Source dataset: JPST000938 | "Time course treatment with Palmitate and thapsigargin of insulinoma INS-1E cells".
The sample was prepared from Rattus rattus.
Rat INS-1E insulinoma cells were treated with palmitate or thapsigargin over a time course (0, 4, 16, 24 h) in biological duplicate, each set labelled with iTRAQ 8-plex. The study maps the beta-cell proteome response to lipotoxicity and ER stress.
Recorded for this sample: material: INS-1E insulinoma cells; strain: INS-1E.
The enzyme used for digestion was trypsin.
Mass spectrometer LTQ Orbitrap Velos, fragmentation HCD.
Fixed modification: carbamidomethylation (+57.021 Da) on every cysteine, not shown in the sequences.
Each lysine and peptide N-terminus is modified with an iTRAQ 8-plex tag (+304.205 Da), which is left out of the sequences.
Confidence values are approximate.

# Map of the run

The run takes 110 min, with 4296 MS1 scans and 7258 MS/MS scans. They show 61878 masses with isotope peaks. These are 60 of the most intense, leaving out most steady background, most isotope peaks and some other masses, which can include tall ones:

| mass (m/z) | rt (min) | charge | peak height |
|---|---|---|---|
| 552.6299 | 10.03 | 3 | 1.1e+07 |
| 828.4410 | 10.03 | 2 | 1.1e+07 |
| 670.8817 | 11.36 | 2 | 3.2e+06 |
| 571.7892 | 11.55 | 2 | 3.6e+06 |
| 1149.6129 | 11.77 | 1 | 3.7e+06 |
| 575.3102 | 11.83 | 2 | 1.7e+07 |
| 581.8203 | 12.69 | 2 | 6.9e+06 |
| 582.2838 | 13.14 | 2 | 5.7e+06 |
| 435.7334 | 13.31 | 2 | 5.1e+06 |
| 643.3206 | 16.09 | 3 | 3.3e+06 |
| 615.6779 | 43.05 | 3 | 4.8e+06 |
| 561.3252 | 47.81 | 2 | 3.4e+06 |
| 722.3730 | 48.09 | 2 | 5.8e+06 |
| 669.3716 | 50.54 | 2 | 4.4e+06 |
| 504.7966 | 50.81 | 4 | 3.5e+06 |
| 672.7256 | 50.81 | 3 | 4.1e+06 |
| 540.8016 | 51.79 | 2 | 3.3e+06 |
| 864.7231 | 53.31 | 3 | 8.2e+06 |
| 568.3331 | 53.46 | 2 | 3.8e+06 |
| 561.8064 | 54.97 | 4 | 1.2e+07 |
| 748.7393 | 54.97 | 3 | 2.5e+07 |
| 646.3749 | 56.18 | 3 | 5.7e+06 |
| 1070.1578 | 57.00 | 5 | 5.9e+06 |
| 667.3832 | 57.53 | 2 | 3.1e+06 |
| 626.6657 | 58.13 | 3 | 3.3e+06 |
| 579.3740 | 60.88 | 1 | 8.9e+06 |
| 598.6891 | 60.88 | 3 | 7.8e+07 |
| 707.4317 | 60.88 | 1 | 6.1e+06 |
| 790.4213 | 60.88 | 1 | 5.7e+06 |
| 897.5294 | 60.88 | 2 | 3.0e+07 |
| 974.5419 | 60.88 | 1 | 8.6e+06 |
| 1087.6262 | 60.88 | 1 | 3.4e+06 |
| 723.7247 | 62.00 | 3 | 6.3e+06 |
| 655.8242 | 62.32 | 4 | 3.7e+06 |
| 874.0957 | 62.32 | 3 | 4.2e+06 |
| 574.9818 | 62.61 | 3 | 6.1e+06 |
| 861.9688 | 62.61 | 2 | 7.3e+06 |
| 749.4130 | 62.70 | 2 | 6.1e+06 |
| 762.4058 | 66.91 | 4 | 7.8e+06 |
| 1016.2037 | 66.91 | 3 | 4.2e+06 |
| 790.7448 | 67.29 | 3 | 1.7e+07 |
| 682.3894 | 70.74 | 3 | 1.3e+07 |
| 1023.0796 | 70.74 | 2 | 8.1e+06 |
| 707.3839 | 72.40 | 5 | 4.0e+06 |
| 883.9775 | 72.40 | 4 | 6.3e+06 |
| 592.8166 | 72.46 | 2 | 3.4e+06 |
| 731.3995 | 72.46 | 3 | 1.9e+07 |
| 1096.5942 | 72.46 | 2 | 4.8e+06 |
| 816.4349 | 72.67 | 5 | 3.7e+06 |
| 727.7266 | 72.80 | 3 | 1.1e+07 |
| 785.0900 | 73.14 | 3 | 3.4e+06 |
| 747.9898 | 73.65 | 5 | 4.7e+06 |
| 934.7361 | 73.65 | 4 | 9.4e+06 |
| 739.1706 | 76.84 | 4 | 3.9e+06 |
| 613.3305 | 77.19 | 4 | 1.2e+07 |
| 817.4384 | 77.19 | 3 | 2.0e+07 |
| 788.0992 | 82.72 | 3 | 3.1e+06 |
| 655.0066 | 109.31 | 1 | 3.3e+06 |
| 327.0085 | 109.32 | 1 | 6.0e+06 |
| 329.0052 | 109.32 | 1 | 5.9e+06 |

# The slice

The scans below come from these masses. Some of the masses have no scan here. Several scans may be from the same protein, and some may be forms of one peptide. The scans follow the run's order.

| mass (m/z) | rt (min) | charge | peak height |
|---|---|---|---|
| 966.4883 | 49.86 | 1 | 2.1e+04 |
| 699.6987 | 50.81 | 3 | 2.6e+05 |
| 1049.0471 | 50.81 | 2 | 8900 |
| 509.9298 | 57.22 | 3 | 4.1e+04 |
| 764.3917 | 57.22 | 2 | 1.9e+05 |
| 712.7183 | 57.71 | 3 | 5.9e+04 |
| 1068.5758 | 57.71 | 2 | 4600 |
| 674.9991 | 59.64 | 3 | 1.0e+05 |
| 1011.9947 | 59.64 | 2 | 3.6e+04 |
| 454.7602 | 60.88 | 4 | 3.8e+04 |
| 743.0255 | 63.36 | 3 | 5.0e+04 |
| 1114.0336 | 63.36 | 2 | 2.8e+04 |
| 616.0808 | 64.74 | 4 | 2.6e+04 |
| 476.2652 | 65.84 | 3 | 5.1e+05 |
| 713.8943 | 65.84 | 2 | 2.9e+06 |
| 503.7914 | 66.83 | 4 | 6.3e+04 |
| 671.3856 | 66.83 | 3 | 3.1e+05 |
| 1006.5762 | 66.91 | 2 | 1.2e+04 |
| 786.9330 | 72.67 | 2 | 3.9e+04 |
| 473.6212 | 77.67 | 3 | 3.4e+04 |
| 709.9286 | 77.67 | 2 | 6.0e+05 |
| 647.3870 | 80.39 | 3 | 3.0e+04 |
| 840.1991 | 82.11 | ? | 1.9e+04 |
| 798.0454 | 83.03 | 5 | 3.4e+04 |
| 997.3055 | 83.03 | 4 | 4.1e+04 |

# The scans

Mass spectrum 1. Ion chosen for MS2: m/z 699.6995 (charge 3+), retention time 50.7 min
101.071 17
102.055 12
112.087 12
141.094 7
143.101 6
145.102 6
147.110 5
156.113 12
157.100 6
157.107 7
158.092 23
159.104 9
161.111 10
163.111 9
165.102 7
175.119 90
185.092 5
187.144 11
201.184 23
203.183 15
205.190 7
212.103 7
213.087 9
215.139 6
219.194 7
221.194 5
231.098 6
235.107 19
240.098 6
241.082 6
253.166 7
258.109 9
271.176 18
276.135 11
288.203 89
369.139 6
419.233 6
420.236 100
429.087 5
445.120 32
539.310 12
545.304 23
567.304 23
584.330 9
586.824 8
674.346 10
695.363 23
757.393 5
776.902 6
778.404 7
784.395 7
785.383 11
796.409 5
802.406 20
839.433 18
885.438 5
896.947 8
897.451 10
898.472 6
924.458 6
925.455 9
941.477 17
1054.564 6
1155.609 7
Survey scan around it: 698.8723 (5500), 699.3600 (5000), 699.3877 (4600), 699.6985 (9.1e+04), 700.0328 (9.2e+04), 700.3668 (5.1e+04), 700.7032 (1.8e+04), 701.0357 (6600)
Assigned peaks: 175.119 [y1 +R], 288.203 [y2 +L], 545.304 [y4 +QE], 674.346 [y5 +E], 802.406 [y6 +Q], 586.824 [y9²⁺ +TIR], 839.433 [y13²⁺], 420.236 [b1 +D], 567.304 [b2 +F], 695.363 [b3 +Q], 796.409 [b4 +T], 925.455 [b5 +E], 776.902 [b10²⁺], 157.107 [y1-H2O], 158.092 [y1-NH3], 271.176 [y2-NH3], 784.395 [y6-H2O], 785.383 [y6-NH3], 941.477 [y7-NH3], 1054.564 [y8-NH3], 1155.609 [y9-NH3], 757.393 [y12-NH3²⁺], 778.404 [b4-H2O], 896.947 [b12-NH3²⁺], 539.310 [a2], 897.451 [a5], 187.144 [internal TI-CO], 213.087 [internal TE-H2O], 215.139 [internal TI], 231.098 [internal TE], 240.098 [internal QE-H2O], 258.109 [internal QE], 276.135 [internal FQ], 101.071 [Imm-Q], 102.055 [Imm-E], 112.087 [Imm-R-NH3]
Possible identities: {"DFQTETIRQEQELR": "99%"}
Protein: UBX domain-containing protein 7 (Ubxn7, A6IRS3, Rattus norvegicus)

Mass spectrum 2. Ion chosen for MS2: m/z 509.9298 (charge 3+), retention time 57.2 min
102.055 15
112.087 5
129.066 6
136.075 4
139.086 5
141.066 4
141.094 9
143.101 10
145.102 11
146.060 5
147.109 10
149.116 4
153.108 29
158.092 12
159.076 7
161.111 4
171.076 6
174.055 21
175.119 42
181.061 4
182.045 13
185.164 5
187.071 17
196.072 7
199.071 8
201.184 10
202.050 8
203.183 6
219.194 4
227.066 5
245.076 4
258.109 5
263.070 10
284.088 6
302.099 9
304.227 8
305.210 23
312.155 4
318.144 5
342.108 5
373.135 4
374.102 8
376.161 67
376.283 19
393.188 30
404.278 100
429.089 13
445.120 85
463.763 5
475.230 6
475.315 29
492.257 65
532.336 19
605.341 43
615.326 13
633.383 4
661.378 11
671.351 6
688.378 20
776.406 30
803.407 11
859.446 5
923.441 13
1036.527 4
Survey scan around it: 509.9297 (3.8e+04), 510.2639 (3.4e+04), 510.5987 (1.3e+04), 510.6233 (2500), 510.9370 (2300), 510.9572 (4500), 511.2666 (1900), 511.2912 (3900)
Assigned peaks: 175.119 [y1 +R], 393.188 [y2 +W[Dioxidation]], 492.257 [y3 +V], 605.341 [y4 +L], 404.278 [b1 +V], 475.315 [b2 +A], 532.336 [b3 +G], 661.378 [b4 +E], 776.406 [b5 +D], 923.441 [b6 +M[Oxidation]], 1036.527 [b7 +L], 158.092 [y1-NH3], 376.161 [y2-NH3], 475.230 [y3-NH3], 688.378 [y5-CH4SO], 803.407 [y6-CH4SO], 859.446 [b6-CH4SO], 376.283 [a1], 633.383 [a4], 129.066 [internal AG], 159.076 [internal GE-CO], 187.071 [internal GE], 227.066 [internal ED-H2O], 245.076 [internal ED], 258.109 [internal AGE], 263.070 [internal DM[Oxidation]], 284.088 [internal GED-H2O], 302.099 [internal GED], 318.144 [internal VW[Dioxidation]], 373.135 [internal AGED], 102.055 [Imm-E], 112.087 [Imm-R-NH3], 305.210 [intact tag]
Possible identities: {"VAGEDM[Oxidation]LVW[Dioxidation]R": "90%"}
Protein: LEM domain nuclear envelope protein 2 (Lemd2, A0ABK0LKT7, Rattus norvegicus)

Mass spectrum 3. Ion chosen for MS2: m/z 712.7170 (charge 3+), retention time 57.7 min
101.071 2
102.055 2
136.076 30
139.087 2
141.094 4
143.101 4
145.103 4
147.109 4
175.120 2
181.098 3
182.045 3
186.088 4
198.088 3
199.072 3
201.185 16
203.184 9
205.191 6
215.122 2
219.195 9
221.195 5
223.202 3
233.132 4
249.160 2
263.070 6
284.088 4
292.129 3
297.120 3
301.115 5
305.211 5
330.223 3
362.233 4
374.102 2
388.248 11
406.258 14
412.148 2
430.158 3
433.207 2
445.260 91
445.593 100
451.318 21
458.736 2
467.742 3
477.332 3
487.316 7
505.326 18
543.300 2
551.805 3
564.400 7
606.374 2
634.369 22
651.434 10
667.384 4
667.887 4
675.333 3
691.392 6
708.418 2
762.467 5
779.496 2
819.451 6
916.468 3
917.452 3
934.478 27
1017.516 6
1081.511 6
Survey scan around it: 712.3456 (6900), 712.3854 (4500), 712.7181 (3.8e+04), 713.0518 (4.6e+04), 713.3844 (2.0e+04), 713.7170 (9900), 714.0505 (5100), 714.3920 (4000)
Assigned peaks: 451.318 [y1 +K], 564.400 [y2 +L], 651.434 [y3 +S], 779.496 [y4 +Q], 406.258 [b1 +T], 505.326 [b2 +V], 634.369 [b3 +E], 691.392 [b4 +G], 819.451 [b5 +Q], 934.478 [b6 +D], 1081.511 [b7 +M[Oxidation]], 762.467 [y4-NH3], 487.316 [b2-H2O], 916.468 [b6-H2O], 917.452 [b6-NH3], 1017.516 [b7-CH4SO], 477.332 [a2], 606.374 [a3], 301.115 [internal GQD], 430.158 [internal EGQD], 101.071 [Imm-Q], 102.055 [Imm-E], 136.076 [Imm-Y], 305.211 [intact tag]
Possible identities: {"TVEGQDM[Oxidation]LYQSLK": "99%"}
Protein: AP-1 complex subunit beta-1 (Ap1b1, P52303, Rattus norvegicus)

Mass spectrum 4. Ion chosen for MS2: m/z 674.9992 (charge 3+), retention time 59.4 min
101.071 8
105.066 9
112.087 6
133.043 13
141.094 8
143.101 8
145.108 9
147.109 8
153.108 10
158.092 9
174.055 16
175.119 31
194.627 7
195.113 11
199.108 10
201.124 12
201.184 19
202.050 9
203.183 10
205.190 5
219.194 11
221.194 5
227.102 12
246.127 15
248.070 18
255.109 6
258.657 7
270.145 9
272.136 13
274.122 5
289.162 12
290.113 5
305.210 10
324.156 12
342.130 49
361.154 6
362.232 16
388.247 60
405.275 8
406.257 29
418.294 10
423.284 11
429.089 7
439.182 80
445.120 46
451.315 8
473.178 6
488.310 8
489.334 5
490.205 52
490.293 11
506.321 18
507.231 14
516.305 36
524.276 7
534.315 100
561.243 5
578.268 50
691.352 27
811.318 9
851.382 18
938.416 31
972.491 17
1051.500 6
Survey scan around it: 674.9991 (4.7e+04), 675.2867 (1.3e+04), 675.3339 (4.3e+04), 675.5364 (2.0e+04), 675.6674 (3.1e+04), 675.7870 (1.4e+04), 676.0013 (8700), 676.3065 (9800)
Assigned peaks: 175.119 [y1 +R], 289.162 [y2 +N], 507.231 [y3 +W[Dioxidation]], 578.268 [y4 +A], 691.352 [y5 +I], 851.382 [y6 +C], 938.416 [y7 +S], 1051.500 [y8 +I], 406.257 [b1 +T], 534.315 [b2 +Q], 972.491 [b6], 158.092 [y1-NH3], 272.136 [y2-NH3], 490.205 [y3-NH3], 561.243 [y4-NH3], 516.305 [b2-H2O], 506.321 [a2], 195.113 [internal PP], 199.108 [internal PE-CO], 201.124 [internal IS], 227.102 [internal PE], 246.127 [internal CI-CO], 248.070 [internal SC], 274.122 [internal CI], 290.113 [internal AW[Dioxidation]], 324.156 [internal PPE], 342.130 [internal PED], 361.154 [internal ISC], 439.182 [internal PPED], 101.071 [Imm-Q], 112.087 [Imm-R-NH3], 133.043 [Imm-C(cam)], 305.210 [intact tag]
Possible identities: {"TQPPEDISCIAW[Dioxidation]NR": "90%"}
Protein: Protein transport protein Sec31A (Sec31a, Q9Z2Q1, Rattus norvegicus)

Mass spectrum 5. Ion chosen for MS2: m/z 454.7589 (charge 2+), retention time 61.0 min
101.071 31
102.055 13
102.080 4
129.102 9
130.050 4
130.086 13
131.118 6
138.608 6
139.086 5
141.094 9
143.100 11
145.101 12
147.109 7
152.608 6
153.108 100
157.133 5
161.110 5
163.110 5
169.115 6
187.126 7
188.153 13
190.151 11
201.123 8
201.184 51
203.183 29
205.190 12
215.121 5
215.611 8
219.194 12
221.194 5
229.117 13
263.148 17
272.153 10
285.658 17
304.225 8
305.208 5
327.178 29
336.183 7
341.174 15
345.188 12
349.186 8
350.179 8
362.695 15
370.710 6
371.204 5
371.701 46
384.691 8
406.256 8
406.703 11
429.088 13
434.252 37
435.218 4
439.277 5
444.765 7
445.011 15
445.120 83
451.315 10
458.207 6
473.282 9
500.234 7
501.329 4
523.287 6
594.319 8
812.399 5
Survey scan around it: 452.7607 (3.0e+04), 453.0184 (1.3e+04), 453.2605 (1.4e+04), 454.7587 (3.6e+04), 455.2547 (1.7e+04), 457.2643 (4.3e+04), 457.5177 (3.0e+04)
Assigned peaks: no assignments
Possible identities: no peptide assigned

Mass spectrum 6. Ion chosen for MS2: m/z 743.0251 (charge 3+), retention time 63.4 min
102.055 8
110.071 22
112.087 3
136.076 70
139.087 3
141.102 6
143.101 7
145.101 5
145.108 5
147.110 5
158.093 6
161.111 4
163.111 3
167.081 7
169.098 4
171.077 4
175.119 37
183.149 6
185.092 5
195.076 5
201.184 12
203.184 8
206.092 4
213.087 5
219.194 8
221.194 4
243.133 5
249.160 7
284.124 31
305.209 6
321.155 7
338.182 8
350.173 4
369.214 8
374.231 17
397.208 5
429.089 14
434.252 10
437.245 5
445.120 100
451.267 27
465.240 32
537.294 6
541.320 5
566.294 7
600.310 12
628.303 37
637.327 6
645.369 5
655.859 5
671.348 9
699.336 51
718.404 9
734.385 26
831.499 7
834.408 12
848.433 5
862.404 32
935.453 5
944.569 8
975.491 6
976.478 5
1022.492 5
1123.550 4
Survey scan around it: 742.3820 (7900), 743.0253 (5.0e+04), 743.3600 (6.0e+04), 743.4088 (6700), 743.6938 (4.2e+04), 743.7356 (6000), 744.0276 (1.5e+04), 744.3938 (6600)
Assigned peaks: 175.119 [y1 +R], 338.182 [y2 +Y], 451.267 [y3 +I], 566.294 [y4 +D], 637.327 [y5 +A], 734.385 [y6 +P], 848.433 [y7 +N], 935.453 [y8 +S], 1022.492 [y9 +S], 1123.550 [y10 +T], 465.240 [b1 +C], 628.303 [b2 +Y], 699.336 [b3 +A], 862.404 [b4 +Y], 975.491 [b5 +I], 158.093 [y1-NH3], 321.155 [y2-NH3], 437.245 [a1], 600.310 [a2], 671.348 [a3], 834.408 [a4], 141.102 [internal PA-CO], 169.098 [internal PA], 243.133 [internal IE], 284.124 [internal PAD], 397.208 [internal PADI], 102.055 [Imm-E], 112.087 [Imm-R-NH3], 136.076 [Imm-Y], 305.209 [intact tag], 976.478 [b5 iso1]
Possible identities: {"CYAYIETSSNPADIYR": "99%"}
Protein: Zinc finger ZZ-type and EF-hand domain containing 1 (Zzef1, D3ZG78, Rattus norvegicus)

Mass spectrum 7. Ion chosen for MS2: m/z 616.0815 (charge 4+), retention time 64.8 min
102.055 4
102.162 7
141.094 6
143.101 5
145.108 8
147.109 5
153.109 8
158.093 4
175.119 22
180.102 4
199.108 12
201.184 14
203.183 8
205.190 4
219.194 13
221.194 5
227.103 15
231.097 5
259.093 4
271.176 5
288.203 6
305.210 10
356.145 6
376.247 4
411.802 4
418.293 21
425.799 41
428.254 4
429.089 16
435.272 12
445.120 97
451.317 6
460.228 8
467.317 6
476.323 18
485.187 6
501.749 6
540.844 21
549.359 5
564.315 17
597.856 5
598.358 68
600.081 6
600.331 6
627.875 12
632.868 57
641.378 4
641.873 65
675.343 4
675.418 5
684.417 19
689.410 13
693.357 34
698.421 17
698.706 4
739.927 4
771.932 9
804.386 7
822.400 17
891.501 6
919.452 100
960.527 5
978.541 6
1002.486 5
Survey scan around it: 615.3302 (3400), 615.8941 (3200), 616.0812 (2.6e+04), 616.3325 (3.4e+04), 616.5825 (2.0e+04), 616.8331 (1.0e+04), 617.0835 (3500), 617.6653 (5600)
Assigned peaks: 175.119 [y1 +R], 288.203 [y2 +L], 435.272 [y3 +F], 564.315 [y4 +E], 693.357 [y5 +E], 822.400 [y6 +E], 919.452 [y7 +P], 460.228 [y7²⁺], 418.293 [b1 +L], 425.799 [b2²⁺ +K], 476.323 [b3²⁺ +T], 540.844 [b4²⁺ +E], 598.358 [b5²⁺ +D], 641.873 [b6²⁺ +S], 698.421 [b7²⁺ +L], 771.932 [b8²⁺ +M[Oxidation]], 158.093 [y1-NH3], 271.176 [y2-NH3], 675.343 [y5-H2O], 804.386 [y6-H2O], 1002.486 [y8-CH4SO], 467.317 [b3-H2O²⁺], 632.868 [b6-H2O²⁺], 689.410 [b7-H2O²⁺], 600.081 [precursor-CH4SO⁴⁺], 199.108 [internal PE-CO], 227.103 [internal PE], 231.097 [internal TE], 259.093 [internal EE], 356.145 [internal PEE], 485.187 [internal PEEE], 102.055 [Imm-E], 305.210 [intact tag], 600.331 [precursor-CH4SO⁴⁺ iso1]
Possible identities: {"LKTEDSLM[Oxidation]PEEEFLR": "99%"}
Protein: Splicing factor 3A subunit 1 (Sf3a1, D3ZQM0, Rattus norvegicus)

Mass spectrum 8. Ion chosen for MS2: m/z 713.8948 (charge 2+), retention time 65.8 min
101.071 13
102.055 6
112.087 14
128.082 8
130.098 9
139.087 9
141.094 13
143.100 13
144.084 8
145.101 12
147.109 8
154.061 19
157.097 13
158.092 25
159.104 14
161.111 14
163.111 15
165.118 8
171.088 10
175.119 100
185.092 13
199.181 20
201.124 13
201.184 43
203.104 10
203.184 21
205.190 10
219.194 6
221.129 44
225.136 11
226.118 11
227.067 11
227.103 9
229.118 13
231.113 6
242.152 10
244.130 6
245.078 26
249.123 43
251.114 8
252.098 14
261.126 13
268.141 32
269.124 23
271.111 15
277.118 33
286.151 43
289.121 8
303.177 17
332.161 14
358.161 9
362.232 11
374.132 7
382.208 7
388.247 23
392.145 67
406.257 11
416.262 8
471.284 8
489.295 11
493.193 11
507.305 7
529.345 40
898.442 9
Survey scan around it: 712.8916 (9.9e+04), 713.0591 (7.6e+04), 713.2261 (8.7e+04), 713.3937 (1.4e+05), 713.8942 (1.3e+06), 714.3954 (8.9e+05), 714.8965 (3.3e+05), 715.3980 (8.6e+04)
Assigned peaks: 175.119 [y1 +R], 303.177 [y2 +Q], 416.262 [y3 +I], 529.345 [y4 +L], 406.257 [b1 +T], 507.305 [b2 +T], 898.442 [b5 +FED], 158.092 [y1-NH3], 286.151 [y2-NH3], 489.295 [b2-H2O], 358.161 [internal EDL], 374.132 [internal FED-H2O], 392.145 [internal FED], 493.193 [internal TFED], 101.071 [Imm-Q], 102.055 [Imm-E], 112.087 [Imm-R-NH3]
Possible identities: {"TTFEDLIQR": "99%"}
Protein: Protein transport protein Sec31A (Sec31a, Q9Z2Q1, Rattus norvegicus)

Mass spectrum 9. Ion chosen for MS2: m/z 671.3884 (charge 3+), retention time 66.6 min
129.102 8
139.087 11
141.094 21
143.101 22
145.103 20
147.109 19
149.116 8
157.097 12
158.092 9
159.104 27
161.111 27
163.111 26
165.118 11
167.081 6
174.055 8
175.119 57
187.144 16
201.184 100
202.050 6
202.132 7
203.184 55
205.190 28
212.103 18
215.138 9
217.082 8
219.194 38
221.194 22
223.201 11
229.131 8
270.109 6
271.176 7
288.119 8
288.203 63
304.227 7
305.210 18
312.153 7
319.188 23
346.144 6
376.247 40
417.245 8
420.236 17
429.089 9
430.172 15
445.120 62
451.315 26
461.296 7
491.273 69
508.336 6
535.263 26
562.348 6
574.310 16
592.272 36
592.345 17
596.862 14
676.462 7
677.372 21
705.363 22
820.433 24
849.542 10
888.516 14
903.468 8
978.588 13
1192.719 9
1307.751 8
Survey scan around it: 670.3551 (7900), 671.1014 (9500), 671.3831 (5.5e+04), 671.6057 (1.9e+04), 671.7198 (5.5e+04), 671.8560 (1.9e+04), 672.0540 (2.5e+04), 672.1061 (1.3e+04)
Assigned peaks: 175.119 [y1 +R], 288.203 [y2 +I], 417.245 [y3 +E], 849.542 [y4 +K], 978.588 [y5 +E], 1192.719 [y7 +TI], 596.862 [y7²⁺], 1307.751 [y8 +D], 376.247 [b1 +A], 491.273 [b2 +D], 820.433 [b5 +TID], 158.092 [y1-NH3], 271.176 [y2-NH3], 574.310 [b3-H2O], 903.468 [b6-H2O], 305.210 [intact tag]
Possible identities: {"ADTIDTIEKEIR": "99%"}
Protein: Ubiquitin carboxyl-terminal hydrolase 15 (Usp15, Q9R085, Rattus norvegicus)

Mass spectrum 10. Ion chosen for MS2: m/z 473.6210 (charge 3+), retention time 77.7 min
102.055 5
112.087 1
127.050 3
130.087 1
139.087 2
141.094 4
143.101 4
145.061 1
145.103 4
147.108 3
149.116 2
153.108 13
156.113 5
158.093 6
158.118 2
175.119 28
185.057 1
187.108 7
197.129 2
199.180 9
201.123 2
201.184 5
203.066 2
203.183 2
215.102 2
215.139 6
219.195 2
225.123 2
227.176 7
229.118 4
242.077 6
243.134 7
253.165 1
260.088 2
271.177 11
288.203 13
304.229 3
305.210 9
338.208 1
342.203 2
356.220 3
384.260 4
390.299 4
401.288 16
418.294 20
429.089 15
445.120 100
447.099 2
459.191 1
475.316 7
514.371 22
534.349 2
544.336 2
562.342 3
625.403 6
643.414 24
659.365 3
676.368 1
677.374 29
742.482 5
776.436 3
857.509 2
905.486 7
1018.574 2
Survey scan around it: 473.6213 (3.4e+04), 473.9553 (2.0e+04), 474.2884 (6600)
Assigned peaks: 175.119 [y1 +R], 288.203 [y2 +L], 401.288 [y3 +L], 514.371 [y4 +L], 643.414 [y5 +E], 742.482 [y6 +V], 857.509 [y7 +D], 418.294 [b1 +I], 475.316 [b2 +G], 677.374 [b4 +SD], 905.486 [b6 +VE], 1018.574 [b7 +L], 158.093 [y1-NH3], 271.177 [y2-NH3], 384.260 [y3-NH3], 625.403 [y5-H2O], 544.336 [b3-H2O], 659.365 [b4-H2O], 390.299 [a1], 534.349 [a3], 127.050 [internal GS-H2O], 145.061 [internal GS], 185.057 [internal SD-H2O], 187.108 [internal DV-CO], 199.180 [internal LL-CO], 201.123 [internal VE-CO], 203.066 [internal SD], 215.102 [internal DV], 215.139 [internal EL-CO], 225.123 [internal EL-H2O], 227.176 [internal LL], 229.118 [internal VE], 242.077 [internal GSD-H2O], 243.134 [internal EL], 260.088 [internal GSD], 338.208 [internal ELL-H2O], 342.203 [internal VEL], 356.220 [internal ELL], 102.055 [Imm-E], 112.087 [Imm-R-NH3], 305.210 [intact tag]
Possible identities: {"IGSDVELLLR": "99%"}
Protein: Complex III assembly factor LYRM7 (Lyrm7, B4F7A1, Rattus norvegicus)

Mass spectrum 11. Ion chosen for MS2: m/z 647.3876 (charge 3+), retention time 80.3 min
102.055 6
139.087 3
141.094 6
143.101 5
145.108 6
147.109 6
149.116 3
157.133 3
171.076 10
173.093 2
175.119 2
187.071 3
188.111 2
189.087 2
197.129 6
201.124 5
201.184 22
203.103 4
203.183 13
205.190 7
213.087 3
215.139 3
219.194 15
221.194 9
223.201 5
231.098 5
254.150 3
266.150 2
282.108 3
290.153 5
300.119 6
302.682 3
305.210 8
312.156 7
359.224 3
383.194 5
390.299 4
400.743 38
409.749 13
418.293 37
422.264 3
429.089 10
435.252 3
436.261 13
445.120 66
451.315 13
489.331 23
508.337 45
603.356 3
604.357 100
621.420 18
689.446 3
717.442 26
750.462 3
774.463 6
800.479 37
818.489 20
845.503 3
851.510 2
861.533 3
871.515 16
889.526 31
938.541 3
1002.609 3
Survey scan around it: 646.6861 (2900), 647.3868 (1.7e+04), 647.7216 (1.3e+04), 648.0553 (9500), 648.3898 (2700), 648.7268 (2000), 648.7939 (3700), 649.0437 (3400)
Assigned peaks: 451.315 [y1 +K], 508.337 [y2 +G], 621.420 [y3 +L], 750.462 [y4 +E], 851.510 [y5 +T], 938.541 [y6 +S], 418.293 [b1 +L], 489.331 [b2 +A], 604.357 [b3 +D], 717.442 [b4 +I], 818.489 [b5 +T], 889.526 [b6 +A], 1002.609 [b7 +I], 603.356 [y9-H2O²⁺], 800.479 [b5-H2O], 871.515 [b6-H2O], 390.299 [a1], 689.446 [a4], 861.533 [a6], 171.076 [internal ST-H2O], 173.093 [internal TA], 187.071 [internal AD], 189.087 [internal ST], 197.129 [internal IT-H2O], 201.124 [internal IS], 203.103 [internal TE-CO], 213.087 [internal TE-H2O], 215.139 [internal IT], 231.098 [internal TE], 102.055 [Imm-E], 305.210 [intact tag]
Possible identities: {"LADITAISTELGK": "99%"}
Protein: Pleckstrin homology domain-containing family M member 2 (Plekhm2, D4A932, Rattus norvegicus)

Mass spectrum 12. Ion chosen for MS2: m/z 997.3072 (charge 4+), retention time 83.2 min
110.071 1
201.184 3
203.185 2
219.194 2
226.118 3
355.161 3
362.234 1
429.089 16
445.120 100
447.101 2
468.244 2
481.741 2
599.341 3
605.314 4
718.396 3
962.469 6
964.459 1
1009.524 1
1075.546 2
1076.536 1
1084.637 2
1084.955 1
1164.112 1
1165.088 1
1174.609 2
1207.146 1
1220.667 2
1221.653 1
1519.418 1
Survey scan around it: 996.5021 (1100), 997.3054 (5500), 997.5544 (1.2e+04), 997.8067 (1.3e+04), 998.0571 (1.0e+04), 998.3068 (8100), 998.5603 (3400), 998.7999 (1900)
Assigned peaks: 599.341 [y5], 362.234 [b1 +G], 605.314 [b3 +NE], 718.396 [b4 +I], 962.469 [b6 +ED], 1075.546 [b7 +L], 1174.609 [b8 +V], 1164.112 [b18²⁺], 1220.667 [b19²⁺ +L], 110.071 [Imm-H], 1076.536 [b7 iso1]
Possible identities: {"GNEIEDLVLLDEESRPVNLPPALKHPQELL": "90%"}
Protein: CDKN2A-interacting protein (Cdkn2aip, Q5U2X0, Rattus norvegicus)

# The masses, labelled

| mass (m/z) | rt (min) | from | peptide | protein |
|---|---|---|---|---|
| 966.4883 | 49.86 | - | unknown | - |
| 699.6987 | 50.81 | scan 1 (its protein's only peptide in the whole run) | DFQTETIRQEQELR | Ubxn7 (rests on one peptide) |
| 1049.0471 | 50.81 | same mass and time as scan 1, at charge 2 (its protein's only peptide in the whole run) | DFQTETIRQEQELR | Ubxn7 (rests on one peptide) |
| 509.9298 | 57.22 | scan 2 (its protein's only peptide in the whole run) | VAGEDM[Oxidation]LVW[Dioxidation]R | Lemd2 (rests on one peptide) |
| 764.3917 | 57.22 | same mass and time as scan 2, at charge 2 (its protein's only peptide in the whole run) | VAGEDM[Oxidation]LVW[Dioxidation]R | Lemd2 (rests on one peptide) |
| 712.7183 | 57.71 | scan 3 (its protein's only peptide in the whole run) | TVEGQDM[Oxidation]LYQSLK | Ap1b1 (rests on one peptide) |
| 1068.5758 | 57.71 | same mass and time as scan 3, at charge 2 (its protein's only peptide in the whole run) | TVEGQDM[Oxidation]LYQSLK | Ap1b1 (rests on one peptide) |
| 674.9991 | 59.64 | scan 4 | TQPPEDISCIAW[Dioxidation]NR | Sec31a |
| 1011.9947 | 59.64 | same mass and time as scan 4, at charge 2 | TQPPEDISCIAW[Dioxidation]NR | Sec31a |
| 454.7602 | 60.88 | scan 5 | unknown | - |
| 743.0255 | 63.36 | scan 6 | CYAYIETSSNPADIYR | Zzef1 |
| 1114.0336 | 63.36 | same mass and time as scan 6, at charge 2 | CYAYIETSSNPADIYR | Zzef1 |
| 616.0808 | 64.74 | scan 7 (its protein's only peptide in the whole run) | LKTEDSLM[Oxidation]PEEEFLR | Sf3a1 (rests on one peptide) |
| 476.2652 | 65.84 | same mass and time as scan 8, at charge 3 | TTFEDLIQR | Sec31a |
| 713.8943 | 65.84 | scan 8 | TTFEDLIQR | Sec31a |
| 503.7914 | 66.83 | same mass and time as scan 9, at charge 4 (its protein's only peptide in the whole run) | ADTIDTIEKEIR | Usp15 (rests on one peptide) |
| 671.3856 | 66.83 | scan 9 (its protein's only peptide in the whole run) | ADTIDTIEKEIR | Usp15 (rests on one peptide) |
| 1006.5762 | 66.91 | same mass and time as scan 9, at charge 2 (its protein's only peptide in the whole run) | ADTIDTIEKEIR | Usp15 (rests on one peptide) |
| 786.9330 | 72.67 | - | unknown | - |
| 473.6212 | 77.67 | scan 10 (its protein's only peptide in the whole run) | IGSDVELLLR | Lyrm7 (rests on one peptide) |
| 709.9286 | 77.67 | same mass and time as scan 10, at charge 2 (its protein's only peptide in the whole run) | IGSDVELLLR | Lyrm7 (rests on one peptide) |
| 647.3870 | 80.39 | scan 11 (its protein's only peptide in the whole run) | LADITAISTELGK | Plekhm2 (rests on one peptide) |
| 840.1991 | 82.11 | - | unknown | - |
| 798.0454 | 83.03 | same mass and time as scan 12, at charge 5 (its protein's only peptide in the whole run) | GNEIEDLVLLDEESRPVNLPPALKHPQELL | Cdkn2aip (rests on one peptide) |
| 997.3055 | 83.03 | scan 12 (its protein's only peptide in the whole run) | GNEIEDLVLLDEESRPVNLPPALKHPQELL | Cdkn2aip (rests on one peptide) |

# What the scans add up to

- Scans 4 and 8: 2 peptides of Protein transport protein Sec31A (Sec31a, Q9Z2Q1, Rattus norvegicus). These scans cover residues 165-178 and 1150-1158 of its 1249 residues.